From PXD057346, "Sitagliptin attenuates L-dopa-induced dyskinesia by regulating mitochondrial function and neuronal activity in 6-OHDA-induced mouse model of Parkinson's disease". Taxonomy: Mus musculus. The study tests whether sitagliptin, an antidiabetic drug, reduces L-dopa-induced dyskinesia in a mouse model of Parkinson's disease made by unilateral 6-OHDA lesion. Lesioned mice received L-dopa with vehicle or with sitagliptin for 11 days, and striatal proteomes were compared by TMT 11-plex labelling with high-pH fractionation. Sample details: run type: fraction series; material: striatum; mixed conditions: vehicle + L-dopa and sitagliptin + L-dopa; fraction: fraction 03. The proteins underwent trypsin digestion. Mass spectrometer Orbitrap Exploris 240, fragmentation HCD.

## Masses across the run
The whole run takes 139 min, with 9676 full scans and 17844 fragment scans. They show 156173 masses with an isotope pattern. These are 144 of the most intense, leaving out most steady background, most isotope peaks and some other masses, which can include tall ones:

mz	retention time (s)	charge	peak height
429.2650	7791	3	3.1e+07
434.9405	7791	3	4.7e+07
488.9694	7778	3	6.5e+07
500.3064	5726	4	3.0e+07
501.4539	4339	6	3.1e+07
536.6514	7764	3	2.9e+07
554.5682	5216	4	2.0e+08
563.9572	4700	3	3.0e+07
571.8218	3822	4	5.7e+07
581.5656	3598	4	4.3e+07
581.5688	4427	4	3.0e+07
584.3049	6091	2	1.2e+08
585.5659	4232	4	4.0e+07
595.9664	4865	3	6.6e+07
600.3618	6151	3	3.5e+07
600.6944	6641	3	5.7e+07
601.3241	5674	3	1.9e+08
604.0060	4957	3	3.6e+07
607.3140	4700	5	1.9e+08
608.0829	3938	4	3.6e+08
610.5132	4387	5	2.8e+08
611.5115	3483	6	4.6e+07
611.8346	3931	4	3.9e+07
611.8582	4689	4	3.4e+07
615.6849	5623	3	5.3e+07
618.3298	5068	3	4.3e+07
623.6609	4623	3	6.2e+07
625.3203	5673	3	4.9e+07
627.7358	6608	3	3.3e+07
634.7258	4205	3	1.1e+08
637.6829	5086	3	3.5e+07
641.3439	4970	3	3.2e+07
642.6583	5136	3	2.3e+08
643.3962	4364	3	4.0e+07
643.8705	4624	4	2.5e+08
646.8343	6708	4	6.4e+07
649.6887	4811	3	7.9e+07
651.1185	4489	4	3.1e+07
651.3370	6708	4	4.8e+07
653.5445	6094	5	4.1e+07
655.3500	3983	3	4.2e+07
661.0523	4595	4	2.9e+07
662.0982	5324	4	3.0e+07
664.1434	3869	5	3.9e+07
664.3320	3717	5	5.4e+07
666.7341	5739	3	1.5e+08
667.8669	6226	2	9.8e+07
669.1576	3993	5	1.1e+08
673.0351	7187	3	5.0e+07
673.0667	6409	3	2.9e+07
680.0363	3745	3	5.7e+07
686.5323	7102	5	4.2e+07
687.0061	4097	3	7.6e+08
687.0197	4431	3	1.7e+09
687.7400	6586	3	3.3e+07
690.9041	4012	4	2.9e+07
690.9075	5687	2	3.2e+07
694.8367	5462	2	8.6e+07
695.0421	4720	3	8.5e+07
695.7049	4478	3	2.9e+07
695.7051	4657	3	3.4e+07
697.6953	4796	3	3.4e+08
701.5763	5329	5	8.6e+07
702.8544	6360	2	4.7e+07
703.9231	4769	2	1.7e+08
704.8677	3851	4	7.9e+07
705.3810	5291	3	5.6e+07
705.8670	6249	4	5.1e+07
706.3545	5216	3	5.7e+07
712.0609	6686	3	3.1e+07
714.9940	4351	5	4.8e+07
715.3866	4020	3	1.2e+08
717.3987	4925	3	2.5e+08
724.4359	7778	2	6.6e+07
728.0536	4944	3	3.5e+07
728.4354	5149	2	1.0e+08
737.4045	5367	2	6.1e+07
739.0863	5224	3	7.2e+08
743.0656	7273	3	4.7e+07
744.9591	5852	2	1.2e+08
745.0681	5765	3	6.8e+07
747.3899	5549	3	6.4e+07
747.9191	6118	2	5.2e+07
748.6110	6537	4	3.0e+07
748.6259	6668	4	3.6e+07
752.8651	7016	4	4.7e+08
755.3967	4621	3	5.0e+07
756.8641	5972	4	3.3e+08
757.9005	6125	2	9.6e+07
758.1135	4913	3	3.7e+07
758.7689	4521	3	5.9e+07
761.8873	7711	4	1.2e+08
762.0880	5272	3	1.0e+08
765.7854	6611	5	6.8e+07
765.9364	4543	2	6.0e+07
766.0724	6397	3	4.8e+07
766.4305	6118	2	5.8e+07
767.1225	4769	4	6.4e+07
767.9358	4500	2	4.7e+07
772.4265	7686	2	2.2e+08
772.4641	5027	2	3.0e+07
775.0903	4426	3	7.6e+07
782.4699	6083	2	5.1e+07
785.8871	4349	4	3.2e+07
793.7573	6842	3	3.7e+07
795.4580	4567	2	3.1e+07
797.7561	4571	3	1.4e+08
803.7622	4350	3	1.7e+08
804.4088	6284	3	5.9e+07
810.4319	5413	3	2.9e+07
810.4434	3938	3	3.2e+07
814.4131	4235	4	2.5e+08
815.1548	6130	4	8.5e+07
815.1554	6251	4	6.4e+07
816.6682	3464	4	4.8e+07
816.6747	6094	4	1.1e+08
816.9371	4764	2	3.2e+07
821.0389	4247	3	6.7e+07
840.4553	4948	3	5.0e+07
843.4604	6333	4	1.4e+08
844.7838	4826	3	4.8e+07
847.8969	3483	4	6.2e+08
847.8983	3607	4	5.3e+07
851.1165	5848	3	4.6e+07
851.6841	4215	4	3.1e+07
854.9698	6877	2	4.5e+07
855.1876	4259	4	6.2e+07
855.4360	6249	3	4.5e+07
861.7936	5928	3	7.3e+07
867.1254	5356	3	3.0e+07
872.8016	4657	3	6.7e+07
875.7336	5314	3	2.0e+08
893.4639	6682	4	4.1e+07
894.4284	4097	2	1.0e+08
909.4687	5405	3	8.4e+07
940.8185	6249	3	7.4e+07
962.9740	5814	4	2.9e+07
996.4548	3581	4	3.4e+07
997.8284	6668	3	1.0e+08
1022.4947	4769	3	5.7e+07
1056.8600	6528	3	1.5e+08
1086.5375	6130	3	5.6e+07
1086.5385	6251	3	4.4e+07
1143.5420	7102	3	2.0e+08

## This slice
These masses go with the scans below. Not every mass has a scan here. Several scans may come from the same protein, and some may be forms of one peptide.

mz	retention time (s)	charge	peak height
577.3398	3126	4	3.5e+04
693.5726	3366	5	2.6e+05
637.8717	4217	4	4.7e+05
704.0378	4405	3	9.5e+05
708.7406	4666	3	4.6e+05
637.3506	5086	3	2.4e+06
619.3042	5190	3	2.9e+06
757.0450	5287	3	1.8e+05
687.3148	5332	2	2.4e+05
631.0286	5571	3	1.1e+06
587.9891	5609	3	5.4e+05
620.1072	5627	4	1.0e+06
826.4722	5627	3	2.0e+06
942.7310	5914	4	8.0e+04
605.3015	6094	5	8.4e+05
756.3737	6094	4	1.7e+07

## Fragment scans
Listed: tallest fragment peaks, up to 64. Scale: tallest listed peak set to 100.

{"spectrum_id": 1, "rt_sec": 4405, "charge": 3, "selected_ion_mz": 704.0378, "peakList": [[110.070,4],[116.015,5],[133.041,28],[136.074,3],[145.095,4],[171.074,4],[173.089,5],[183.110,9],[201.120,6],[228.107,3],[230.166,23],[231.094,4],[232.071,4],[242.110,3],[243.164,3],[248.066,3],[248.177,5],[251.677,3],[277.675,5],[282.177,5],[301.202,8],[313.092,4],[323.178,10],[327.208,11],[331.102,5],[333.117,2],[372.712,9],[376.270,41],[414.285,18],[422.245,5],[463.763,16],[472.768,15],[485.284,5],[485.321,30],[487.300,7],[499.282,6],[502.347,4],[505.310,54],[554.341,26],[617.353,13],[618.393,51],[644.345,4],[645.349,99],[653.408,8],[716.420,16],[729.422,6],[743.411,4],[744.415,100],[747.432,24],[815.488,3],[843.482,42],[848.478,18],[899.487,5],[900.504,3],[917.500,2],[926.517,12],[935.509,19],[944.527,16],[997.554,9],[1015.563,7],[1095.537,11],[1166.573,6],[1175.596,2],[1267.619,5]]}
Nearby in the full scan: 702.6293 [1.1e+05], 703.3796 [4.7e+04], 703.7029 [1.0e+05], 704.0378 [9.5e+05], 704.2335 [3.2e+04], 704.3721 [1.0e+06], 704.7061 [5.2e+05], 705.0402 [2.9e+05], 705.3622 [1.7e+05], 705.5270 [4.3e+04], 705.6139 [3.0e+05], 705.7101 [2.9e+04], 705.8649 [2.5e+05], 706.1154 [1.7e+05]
Ranking:
* (tmt)-AIAC(cam)VVTAC(cam)STELEK(tmt) (prob. 0.99)
Protein: Proteasome adapter and scaffold protein ECM29 (Ecpas, Q6PDI5)
Explained peaks:
133.041,imm. C(cam)
145.095,internal TA-CO
173.089,internal TA
183.110,internal VT-H2O
201.120,internal VT
230.166,cleaved tag
231.094,internal TE
232.071,internal AC(cam)
248.066,internal C(cam)S
301.202,b1
333.117,internal TAC(cam)
376.270,y1
414.285,b2
485.321,b3
487.300,y2-H2O
505.310,y2
617.353,a4
618.393,y3
645.349,b4
716.420,a5
729.422,y4-H2O
744.415,b5
747.432,y4
815.488,a6
843.482,b6
848.478,y5
917.500,y6-H2O
926.517,b7-H2O
935.509,y6
944.527,b7
997.554,b8-H2O
1015.563,b8
1095.537,y7
1166.573,y8
1175.596,b9
1267.619,y9

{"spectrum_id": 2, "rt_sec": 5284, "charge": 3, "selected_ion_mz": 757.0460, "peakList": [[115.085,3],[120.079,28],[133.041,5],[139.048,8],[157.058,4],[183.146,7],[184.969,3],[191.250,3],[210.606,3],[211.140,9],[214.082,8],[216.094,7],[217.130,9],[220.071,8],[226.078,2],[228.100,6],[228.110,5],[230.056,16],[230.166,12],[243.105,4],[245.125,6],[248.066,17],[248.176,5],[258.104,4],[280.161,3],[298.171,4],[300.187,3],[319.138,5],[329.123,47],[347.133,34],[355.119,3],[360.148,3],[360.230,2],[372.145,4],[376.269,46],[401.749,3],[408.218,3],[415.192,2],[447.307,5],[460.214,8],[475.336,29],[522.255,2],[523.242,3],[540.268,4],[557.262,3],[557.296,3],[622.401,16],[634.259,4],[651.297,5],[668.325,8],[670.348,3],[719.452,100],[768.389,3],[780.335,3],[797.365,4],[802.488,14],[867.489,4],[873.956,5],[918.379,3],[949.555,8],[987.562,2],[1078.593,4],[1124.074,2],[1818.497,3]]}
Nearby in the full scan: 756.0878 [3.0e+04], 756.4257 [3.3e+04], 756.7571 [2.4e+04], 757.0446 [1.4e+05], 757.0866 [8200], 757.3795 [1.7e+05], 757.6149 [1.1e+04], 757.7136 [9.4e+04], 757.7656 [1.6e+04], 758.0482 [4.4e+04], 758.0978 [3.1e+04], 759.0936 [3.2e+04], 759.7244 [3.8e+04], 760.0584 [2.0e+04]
Ranking:
* C(cam)SVLPLSQNQEFM(ox)PFVK(tmt) (prob. 0.99)
Protein: Glycine--tRNA ligase (Gars1, Q9CZD3)
Explained peaks:
120.079,imm. F
133.041,a1
183.146,internal LP-CO
211.140,internal LP
216.094,internal SQ
217.130,internal PF-CO
220.071,a2
230.056,b2-H2O
230.166,cleaved tag
243.105,internal QN
245.125,internal PF
248.066,b2
258.104,internal QE
280.161,internal PLS-H2O
298.171,internal PLS
300.187,internal SVL
319.138,a3
329.123,b3-H2O
347.133,b3
360.230,y4++
372.145,internal NQE
376.269,y1
460.214,b4
475.336,y2
540.268,internal PLSQN
557.262,b5
622.401,y3
668.325,internal PLSQNQ
670.348,b6
719.452,y4
802.488,y5-CH4SO
949.555,y6-CH4SO
1078.593,y7-CH4SO

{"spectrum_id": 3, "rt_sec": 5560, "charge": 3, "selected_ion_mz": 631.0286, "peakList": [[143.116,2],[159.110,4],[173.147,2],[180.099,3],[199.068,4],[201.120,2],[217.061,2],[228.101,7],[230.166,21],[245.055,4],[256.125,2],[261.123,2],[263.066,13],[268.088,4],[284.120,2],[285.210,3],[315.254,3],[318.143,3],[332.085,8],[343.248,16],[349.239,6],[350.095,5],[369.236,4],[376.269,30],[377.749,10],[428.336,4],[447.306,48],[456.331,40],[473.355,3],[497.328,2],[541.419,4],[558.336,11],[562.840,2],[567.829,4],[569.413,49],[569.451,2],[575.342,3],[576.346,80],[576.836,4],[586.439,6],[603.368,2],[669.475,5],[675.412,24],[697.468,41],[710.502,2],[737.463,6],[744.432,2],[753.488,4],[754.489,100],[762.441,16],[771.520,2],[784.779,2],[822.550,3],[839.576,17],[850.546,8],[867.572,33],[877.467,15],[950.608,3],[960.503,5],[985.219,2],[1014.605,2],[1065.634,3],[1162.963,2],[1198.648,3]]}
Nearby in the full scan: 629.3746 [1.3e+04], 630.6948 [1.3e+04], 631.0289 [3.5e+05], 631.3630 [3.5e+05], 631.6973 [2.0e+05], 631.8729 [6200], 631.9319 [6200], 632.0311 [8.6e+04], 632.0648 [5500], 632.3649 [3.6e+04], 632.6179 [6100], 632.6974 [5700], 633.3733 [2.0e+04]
Ranking:
* (tmt)-LLLQGLM(ox)DSVEAK(tmt) (prob. 0.99)
Protein: Proteasome adapter and scaffold protein ECM29 (Ecpas, Q6PDI5)
Explained peaks:
230.166,cleaved tag
261.123,internal LM(ox)
263.066,internal M(ox)D
315.254,a1
318.143,internal GLM(ox)
332.085,internal M(ox)DS-H2O
343.248,b1
350.095,internal M(ox)DS
376.269,y1
428.336,a2
447.306,y2
456.331,b2
541.419,a3
558.336,y3-H2O
569.413,b3
576.346,y3
669.475,a4
675.412,y4
697.468,b4
737.463,b5-NH3
744.432,y5-H2O
754.489,b5
762.441,y5
839.576,a6
850.546,b6-NH3
867.572,b6
877.467,y6
950.608,b7-CH4SO
960.503,y7-CH4SO
1014.605,b7
1065.634,b8-CH4SO
1198.648,b9-H2O

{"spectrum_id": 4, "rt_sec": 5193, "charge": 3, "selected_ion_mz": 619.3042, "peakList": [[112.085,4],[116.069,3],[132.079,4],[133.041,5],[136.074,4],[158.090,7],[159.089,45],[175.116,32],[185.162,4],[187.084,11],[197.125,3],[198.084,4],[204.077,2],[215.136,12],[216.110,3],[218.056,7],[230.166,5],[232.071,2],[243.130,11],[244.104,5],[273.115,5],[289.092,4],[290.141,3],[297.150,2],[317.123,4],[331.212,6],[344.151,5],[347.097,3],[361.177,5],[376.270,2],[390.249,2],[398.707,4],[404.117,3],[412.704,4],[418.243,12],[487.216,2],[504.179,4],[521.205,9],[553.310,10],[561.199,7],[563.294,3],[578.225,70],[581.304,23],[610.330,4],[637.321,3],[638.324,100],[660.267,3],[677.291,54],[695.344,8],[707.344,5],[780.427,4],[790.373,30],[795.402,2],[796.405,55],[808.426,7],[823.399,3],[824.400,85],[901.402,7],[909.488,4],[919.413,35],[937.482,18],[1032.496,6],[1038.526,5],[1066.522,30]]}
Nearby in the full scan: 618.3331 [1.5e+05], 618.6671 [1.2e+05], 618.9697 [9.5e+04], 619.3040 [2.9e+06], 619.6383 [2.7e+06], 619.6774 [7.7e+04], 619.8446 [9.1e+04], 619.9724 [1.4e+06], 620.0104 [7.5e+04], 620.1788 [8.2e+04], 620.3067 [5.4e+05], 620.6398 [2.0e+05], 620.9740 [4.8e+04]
Ranking:
* (tmt)-TSYGWIEIVGC(cam)ADR (prob. 0.99)
Protein: Glycine--tRNA ligase (Gars1, Q9CZD3)
Explained peaks:
112.085,imm. R-NH3
133.041,imm. C(cam)
136.074,imm. Y
158.090,y1-NH3
159.089,imm. W
175.116,y1
204.077,internal C(cam)A-CO
215.136,internal IE-CO
216.110,internal GW-CO
218.056,internal GC(cam)
230.166,cleaved tag
232.071,internal C(cam)A
243.130,internal IE
244.104,internal GW
273.115,y2-NH3
289.092,internal GC(cam)A
290.141,y2
317.123,internal VGC(cam)
331.212,b1
344.151,y3-NH3
347.097,internal C(cam)AD
361.177,y3
390.249,a2
404.117,internal GC(cam)AD
418.243,b2
504.179,y4-NH3
521.205,y4
553.310,a3
561.199,y5-NH3
563.294,b3-H2O
578.225,y5
581.304,b3
610.330,a4
638.324,b4
660.267,y6-NH3
677.291,y6
790.373,y7
796.405,a5
824.400,b5
901.402,y8-H2O
909.488,a6
919.413,y8
937.482,b6
1032.496,y9
1038.526,a7
1066.522,b7

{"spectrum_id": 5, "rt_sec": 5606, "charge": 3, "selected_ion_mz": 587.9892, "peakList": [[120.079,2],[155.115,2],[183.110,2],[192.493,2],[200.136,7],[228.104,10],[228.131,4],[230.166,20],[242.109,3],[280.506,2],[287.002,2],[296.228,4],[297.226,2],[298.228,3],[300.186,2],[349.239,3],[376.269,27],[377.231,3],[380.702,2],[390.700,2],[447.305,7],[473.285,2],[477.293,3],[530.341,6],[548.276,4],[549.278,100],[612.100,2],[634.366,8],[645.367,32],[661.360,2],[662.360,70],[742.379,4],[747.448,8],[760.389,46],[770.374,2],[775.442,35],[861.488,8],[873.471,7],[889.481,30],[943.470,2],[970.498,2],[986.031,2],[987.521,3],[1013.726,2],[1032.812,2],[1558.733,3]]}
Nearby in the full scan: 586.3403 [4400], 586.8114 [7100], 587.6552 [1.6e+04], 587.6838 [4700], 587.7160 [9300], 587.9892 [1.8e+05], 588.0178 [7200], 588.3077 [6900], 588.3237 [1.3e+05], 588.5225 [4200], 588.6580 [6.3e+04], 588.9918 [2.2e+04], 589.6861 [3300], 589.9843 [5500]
Ranking:
* (tmt)-FGDLLNIDDT(-h2o)AK(tmt) (prob. 0.85)
Protein: Sorbin and SH3 domain-containing protein 1 (Sorbs1, Q62417)
Explained peaks:
120.079,imm. F
200.136,internal LN-CO
228.131,internal LN
230.166,cleaved tag
349.239,a1
376.269,y1
377.231,b1
380.702,y5++
447.305,y2
530.341,y3
549.278,b3
634.366,a4
645.367,y4
662.360,b4
742.379,y5-H2O
747.448,a5
760.389,y5
775.442,b5
861.488,a6
873.471,y6
889.481,b6
987.521,y7

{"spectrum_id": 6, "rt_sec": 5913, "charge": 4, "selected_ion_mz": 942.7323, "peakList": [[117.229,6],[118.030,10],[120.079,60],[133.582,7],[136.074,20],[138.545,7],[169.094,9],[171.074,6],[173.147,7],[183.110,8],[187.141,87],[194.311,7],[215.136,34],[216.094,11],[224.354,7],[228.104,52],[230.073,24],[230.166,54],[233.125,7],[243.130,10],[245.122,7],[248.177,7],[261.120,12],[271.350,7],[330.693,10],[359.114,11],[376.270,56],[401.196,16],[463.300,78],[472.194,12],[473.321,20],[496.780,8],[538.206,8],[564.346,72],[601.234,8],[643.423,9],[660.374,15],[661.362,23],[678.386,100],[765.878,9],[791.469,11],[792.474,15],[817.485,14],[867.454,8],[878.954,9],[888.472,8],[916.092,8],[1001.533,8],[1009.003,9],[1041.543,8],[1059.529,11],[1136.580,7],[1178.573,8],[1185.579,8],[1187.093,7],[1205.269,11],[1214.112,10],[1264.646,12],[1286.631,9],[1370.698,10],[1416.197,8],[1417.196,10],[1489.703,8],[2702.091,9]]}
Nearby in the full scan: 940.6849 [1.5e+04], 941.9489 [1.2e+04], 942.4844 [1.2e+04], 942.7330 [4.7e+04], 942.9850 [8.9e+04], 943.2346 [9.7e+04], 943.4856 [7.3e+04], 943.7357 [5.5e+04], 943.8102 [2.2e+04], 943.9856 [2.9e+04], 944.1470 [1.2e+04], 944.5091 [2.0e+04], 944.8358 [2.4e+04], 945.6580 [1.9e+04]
Ranking:
* TLNDELEIIEGM(ox)K(tmt)FDRGYISPYFINTSK(tmt) (prob. 0.90)
Protein: 60 kDa heat shock protein, mitochondrial (Hspd1, P63038)
Explained peaks:
120.079,imm. F
136.074,imm. Y
187.141,a2
215.136,b2
216.094,internal NT
230.073,internal ND
230.166,cleaved tag
233.125,internal PY-CO
243.130,internal EL
261.120,internal PY
330.693,y4-H2O++
359.114,internal NDE
376.270,y1
463.300,y2
472.194,internal LNDE
564.346,y3
660.374,y4-H2O
661.362,y4-NH3
678.386,y4
791.469,y5
1185.579,b18++

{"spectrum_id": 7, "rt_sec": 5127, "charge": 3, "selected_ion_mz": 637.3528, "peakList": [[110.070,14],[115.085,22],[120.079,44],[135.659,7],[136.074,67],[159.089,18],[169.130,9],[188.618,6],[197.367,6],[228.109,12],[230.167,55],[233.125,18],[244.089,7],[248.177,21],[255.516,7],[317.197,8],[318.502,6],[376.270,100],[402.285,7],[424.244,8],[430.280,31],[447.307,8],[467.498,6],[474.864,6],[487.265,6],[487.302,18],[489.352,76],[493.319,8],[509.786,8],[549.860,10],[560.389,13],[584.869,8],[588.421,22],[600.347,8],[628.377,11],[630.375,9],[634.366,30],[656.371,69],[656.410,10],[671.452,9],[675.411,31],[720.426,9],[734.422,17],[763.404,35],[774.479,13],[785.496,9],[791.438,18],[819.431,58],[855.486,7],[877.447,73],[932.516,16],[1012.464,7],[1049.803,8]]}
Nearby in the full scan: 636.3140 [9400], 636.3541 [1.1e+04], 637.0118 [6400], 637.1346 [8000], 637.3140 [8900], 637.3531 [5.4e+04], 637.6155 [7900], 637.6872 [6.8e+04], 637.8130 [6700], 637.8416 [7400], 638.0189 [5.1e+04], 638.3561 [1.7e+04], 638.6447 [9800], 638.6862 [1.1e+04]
Ranking:
* (tmt)-SLPEYLENM(ox)VIK(tmt) (prob. 0.99)
Protein: THO complex subunit 1 (Thoc1, Q8R3N6)
Explained peaks:
136.074,imm. Y
230.167,cleaved tag
244.089,internal EN
317.197,b1
376.270,y1
402.285,a2
430.280,b2
489.352,y2
588.421,y3
628.377,a4
656.371,b4
671.452,y4-CH4SO
785.496,y5-CH4SO
791.438,a5
819.431,b5
932.516,b6

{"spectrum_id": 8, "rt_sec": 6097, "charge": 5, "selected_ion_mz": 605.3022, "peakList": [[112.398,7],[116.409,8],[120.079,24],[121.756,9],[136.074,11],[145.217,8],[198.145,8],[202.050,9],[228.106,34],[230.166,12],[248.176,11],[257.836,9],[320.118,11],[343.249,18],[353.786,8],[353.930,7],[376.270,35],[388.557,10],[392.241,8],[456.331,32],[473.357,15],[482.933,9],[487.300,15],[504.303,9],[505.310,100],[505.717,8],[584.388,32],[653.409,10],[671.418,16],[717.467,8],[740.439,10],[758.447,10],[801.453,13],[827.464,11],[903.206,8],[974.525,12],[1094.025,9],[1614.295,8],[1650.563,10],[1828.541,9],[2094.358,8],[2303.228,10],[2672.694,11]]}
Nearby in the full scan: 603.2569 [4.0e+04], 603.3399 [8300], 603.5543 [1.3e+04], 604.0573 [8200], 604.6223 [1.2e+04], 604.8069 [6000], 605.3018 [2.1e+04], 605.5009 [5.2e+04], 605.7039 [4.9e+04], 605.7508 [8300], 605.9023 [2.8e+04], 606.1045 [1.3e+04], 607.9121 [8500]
Ranking:
* (tmt)-ILQSSSEVGYDAM(ox)LGDFVNM(ox)VEK(tmt) (prob. 0.90)
Protein: 60 kDa heat shock protein, mitochondrial (Hspd1, P63038)
Explained peaks:
120.079,imm. F
136.074,imm. Y
230.166,cleaved tag
320.118,internal GDF
343.249,b1
376.270,y1
456.331,b2
487.300,y2-H2O
505.310,y2
584.388,b3
653.409,b4-H2O
671.418,b4
740.439,b5-H2O
758.447,b5
801.453,y5-CH4SO
827.464,b6-H2O
974.525,b7

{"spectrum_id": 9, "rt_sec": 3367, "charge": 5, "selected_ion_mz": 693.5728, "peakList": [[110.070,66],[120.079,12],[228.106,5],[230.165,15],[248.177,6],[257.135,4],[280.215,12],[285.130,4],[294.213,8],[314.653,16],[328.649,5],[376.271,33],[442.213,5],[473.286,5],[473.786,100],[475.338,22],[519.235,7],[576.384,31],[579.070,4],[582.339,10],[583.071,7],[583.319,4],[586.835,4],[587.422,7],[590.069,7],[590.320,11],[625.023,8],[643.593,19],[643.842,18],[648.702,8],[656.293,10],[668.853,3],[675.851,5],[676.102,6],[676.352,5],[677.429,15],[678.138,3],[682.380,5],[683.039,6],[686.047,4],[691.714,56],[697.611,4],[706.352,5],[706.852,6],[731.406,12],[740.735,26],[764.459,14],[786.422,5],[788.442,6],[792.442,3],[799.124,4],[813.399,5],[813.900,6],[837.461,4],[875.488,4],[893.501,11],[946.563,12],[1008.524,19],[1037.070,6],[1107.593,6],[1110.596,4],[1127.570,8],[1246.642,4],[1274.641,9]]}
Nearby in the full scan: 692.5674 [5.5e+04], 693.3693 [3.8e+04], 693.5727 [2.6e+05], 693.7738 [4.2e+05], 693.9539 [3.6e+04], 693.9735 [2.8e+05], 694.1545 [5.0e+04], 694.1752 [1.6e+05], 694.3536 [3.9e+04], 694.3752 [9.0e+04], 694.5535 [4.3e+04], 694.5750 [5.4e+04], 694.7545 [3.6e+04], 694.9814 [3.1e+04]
Ranking:
* (tmt)-K(tmt)PFDPENTK(tmt)QAEFHVDESTTVK(tmt) (prob. 0.99)
Protein: Alpha-1-antitrypsin 1-5 (Serpina1e, Q00898)
Explained peaks:
110.070,imm. H
120.079,imm. F
230.165,cleaved tag
257.135,internal FH-CO
285.130,internal FH
294.213,b1++
376.271,y1
473.786,b4++
475.338,y2
576.384,y3
582.339,b9+++
586.835,b6++
587.422,b1
625.023,b10+++
648.702,b11+++
677.429,y4
691.714,b12+++
740.735,b13+++
764.459,y5
786.422,b14+++
875.488,y6-H2O
893.501,y6
946.563,b4
1008.524,y7
1037.070,b12++
1107.593,y8
1110.596,b13++

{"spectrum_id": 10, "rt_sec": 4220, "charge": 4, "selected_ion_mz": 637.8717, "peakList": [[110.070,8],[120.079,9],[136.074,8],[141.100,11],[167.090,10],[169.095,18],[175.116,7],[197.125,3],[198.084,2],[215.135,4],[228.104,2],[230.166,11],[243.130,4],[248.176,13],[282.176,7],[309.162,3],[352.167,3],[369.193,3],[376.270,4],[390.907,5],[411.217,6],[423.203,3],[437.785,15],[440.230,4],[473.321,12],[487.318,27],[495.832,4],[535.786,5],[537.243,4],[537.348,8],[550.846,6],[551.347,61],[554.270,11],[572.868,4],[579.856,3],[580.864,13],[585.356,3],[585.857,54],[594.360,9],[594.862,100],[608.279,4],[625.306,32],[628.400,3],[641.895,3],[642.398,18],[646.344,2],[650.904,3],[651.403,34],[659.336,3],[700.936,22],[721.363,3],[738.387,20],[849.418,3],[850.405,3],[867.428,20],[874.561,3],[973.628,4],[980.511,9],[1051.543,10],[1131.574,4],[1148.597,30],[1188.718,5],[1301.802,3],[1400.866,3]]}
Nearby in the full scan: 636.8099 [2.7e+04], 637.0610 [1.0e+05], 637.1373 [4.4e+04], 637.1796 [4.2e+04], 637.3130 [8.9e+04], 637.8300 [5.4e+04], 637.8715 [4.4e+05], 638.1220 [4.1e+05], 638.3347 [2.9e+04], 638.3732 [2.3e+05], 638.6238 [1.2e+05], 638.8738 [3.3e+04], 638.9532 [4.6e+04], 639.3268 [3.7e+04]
Ranking:
* (tmt)-K(tmt)ISSVQSIVPALEIANAH(cam)R (prob. 0.90)
Protein: 60 kDa heat shock protein, mitochondrial (Hspd1, P63038)
Explained peaks:
110.070,imm. H
141.100,internal PA-CO
169.095,internal PA
175.116,y1
197.125,internal VP
215.135,internal LE-CO
230.166,cleaved tag
243.130,internal LE
282.176,internal PAL
352.167,y2-NH3
369.193,y2
411.217,internal PALE
423.203,y3-NH3
437.785,b4++
440.230,y3
487.318,b5++
537.243,y4-NH3
551.347,b6++
554.270,y4
585.857,b7-H2O++
594.862,b7++
608.279,y5-NH3
625.306,y5
642.398,b8-H2O++
651.403,b8++
700.936,b9++
721.363,y6-NH3
738.387,y6
849.418,y7-H2O
850.405,y7-NH3
867.428,y7
874.561,b4
973.628,b5
980.511,y8
1051.543,y9
1131.574,y10-NH3
1148.597,y10
1188.718,b7
1301.802,b8
1400.866,b9

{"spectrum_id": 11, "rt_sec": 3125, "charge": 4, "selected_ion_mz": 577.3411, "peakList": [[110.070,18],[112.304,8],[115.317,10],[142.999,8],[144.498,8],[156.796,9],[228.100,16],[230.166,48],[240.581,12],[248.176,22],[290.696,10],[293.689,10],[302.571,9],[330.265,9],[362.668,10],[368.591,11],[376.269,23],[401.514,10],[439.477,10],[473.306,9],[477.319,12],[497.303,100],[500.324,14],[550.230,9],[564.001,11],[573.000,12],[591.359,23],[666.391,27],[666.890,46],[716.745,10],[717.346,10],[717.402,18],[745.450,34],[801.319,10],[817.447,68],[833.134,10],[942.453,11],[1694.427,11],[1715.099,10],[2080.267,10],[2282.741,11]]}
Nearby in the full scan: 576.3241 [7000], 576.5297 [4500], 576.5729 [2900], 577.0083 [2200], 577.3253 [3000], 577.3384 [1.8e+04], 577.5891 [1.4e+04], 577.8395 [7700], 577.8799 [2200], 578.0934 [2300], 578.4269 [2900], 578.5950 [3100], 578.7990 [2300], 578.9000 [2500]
Ranking:
* (tmt)-WK(tmt)K(tmt)PFDPENTK(tmt) (prob. 0.90)
Protein: Alpha-1-antitrypsin 1-5 (Serpina1e, Q00898)
Explained peaks:
230.166,cleaved tag
376.269,y1
477.319,y2
497.303,b6+++
591.359,y3
717.402,internal K(tmt)PFD
745.450,b6++
817.447,y5

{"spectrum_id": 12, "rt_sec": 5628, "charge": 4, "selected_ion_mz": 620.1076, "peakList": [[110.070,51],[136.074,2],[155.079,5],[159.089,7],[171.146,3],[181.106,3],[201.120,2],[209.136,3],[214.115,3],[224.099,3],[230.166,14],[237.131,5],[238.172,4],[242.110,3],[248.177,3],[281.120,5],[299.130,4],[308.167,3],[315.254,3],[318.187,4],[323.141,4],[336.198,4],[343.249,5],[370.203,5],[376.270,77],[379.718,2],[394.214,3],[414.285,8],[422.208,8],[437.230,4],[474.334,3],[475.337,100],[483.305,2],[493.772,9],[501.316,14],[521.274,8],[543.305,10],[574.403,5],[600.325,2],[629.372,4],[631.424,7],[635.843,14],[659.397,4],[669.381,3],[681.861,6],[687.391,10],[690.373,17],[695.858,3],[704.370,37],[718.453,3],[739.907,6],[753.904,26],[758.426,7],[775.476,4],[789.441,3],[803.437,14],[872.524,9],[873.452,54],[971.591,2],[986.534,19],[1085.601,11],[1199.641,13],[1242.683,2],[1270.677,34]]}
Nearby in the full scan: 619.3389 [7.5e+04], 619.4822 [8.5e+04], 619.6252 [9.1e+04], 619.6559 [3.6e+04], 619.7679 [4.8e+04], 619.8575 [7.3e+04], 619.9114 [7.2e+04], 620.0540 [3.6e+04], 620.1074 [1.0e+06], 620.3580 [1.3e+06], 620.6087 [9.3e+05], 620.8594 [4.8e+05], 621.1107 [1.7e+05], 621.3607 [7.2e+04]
Ranking:
* (tmt)-IASWADIVNAHVVPGSGVVK(tmt) (prob. 0.90)
Protein: Uridine 5'-monophosphate synthase (Umps, P13439)
Explained peaks:
110.070,imm. H
155.079,internal PG
159.089,imm. W
209.136,internal HV-CO
214.115,internal VN
224.099,internal PGS-H2O
230.166,cleaved tag
237.131,internal HV
238.172,y2++
242.110,internal PGS
299.130,internal PGSG
308.167,internal AHV
315.254,a1
323.141,internal NAH
336.198,internal HVV
343.249,b1
376.270,y1
414.285,b2
422.208,internal VNAH
475.337,y2
483.305,b3-H2O
501.316,b3
574.403,y3
631.424,y4
659.397,a4
669.381,b4-H2O
687.391,b4
695.858,b11-NH3++
704.370,b11++
718.453,y5
753.904,b12++
758.426,b5
775.476,y6
803.437,b13++
872.524,y7
873.452,b6
971.591,y8
986.534,b7
1085.601,b8
1199.641,b9
1242.683,a10
1270.677,b10

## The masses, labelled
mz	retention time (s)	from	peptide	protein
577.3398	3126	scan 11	(tmt)-WK(tmt)K(tmt)PFDPENTK(tmt)	Serpina1e
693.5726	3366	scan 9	(tmt)-K(tmt)PFDPENTK(tmt)QAEFHVDESTTVK(tmt)	Serpina1e
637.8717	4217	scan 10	(tmt)-K(tmt)ISSVQSIVPALEIANAH(cam)R	Hspd1
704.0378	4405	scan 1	(tmt)-AIAC(cam)VVTAC(cam)STELEK(tmt)	Ecpas
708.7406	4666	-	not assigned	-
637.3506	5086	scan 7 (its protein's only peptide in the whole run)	(tmt)-SLPEYLENM(ox)VIK(tmt)	Thoc1 (rests on one peptide)
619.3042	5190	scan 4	(tmt)-TSYGWIEIVGC(cam)ADR	Gars1
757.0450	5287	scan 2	C(cam)SVLPLSQNQEFM(ox)PFVK(tmt)	Gars1
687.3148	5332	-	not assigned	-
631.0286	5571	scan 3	(tmt)-LLLQGLM(ox)DSVEAK(tmt)	Ecpas
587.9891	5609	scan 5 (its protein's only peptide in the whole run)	(tmt)-FGDLLNIDDT(-h2o)AK(tmt)	Sorbs1 (rests on one peptide)
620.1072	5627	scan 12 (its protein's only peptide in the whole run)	(tmt)-IASWADIVNAHVVPGSGVVK(tmt)	Umps (rests on one peptide)
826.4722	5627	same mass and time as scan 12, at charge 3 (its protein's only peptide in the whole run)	(tmt)-IASWADIVNAHVVPGSGVVK(tmt)	Umps (rests on one peptide)
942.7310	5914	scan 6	TLNDELEIIEGM(ox)K(tmt)FDRGYISPYFINTSK(tmt)	Hspd1
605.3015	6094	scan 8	(tmt)-ILQSSSEVGYDAM(ox)LGDFVNM(ox)VEK(tmt)	Hspd1
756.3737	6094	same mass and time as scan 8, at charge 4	(tmt)-ILQSSSEVGYDAM(ox)LGDFVNM(ox)VEK(tmt)	Hspd1

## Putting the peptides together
- Scans 1 and 3: 2 peptides of Proteasome adapter and scaffold protein ECM29 (Ecpas, Q6PDI5). These scans cover residues 875-887 and 1586-1600 of its 1840 residues.
- Scans 2 and 4: 2 peptides of Glycine--tRNA ligase (Gars1, Q9CZD3). These scans cover residues 441-454 and 606-622 of its 729 residues.
- Scans 6, 8 and 10: 3 peptides of 60 kDa heat shock protein, mitochondrial (Hspd1, P63038). These scans cover residues 206-233, 250-268 and 494-516 of its 573 residues.
- Scans 9 and 11: 2 peptides of Alpha-1-antitrypsin 1-5 (Serpina1e, Q00898). These scans cover residues 212-235 of its 413 residues.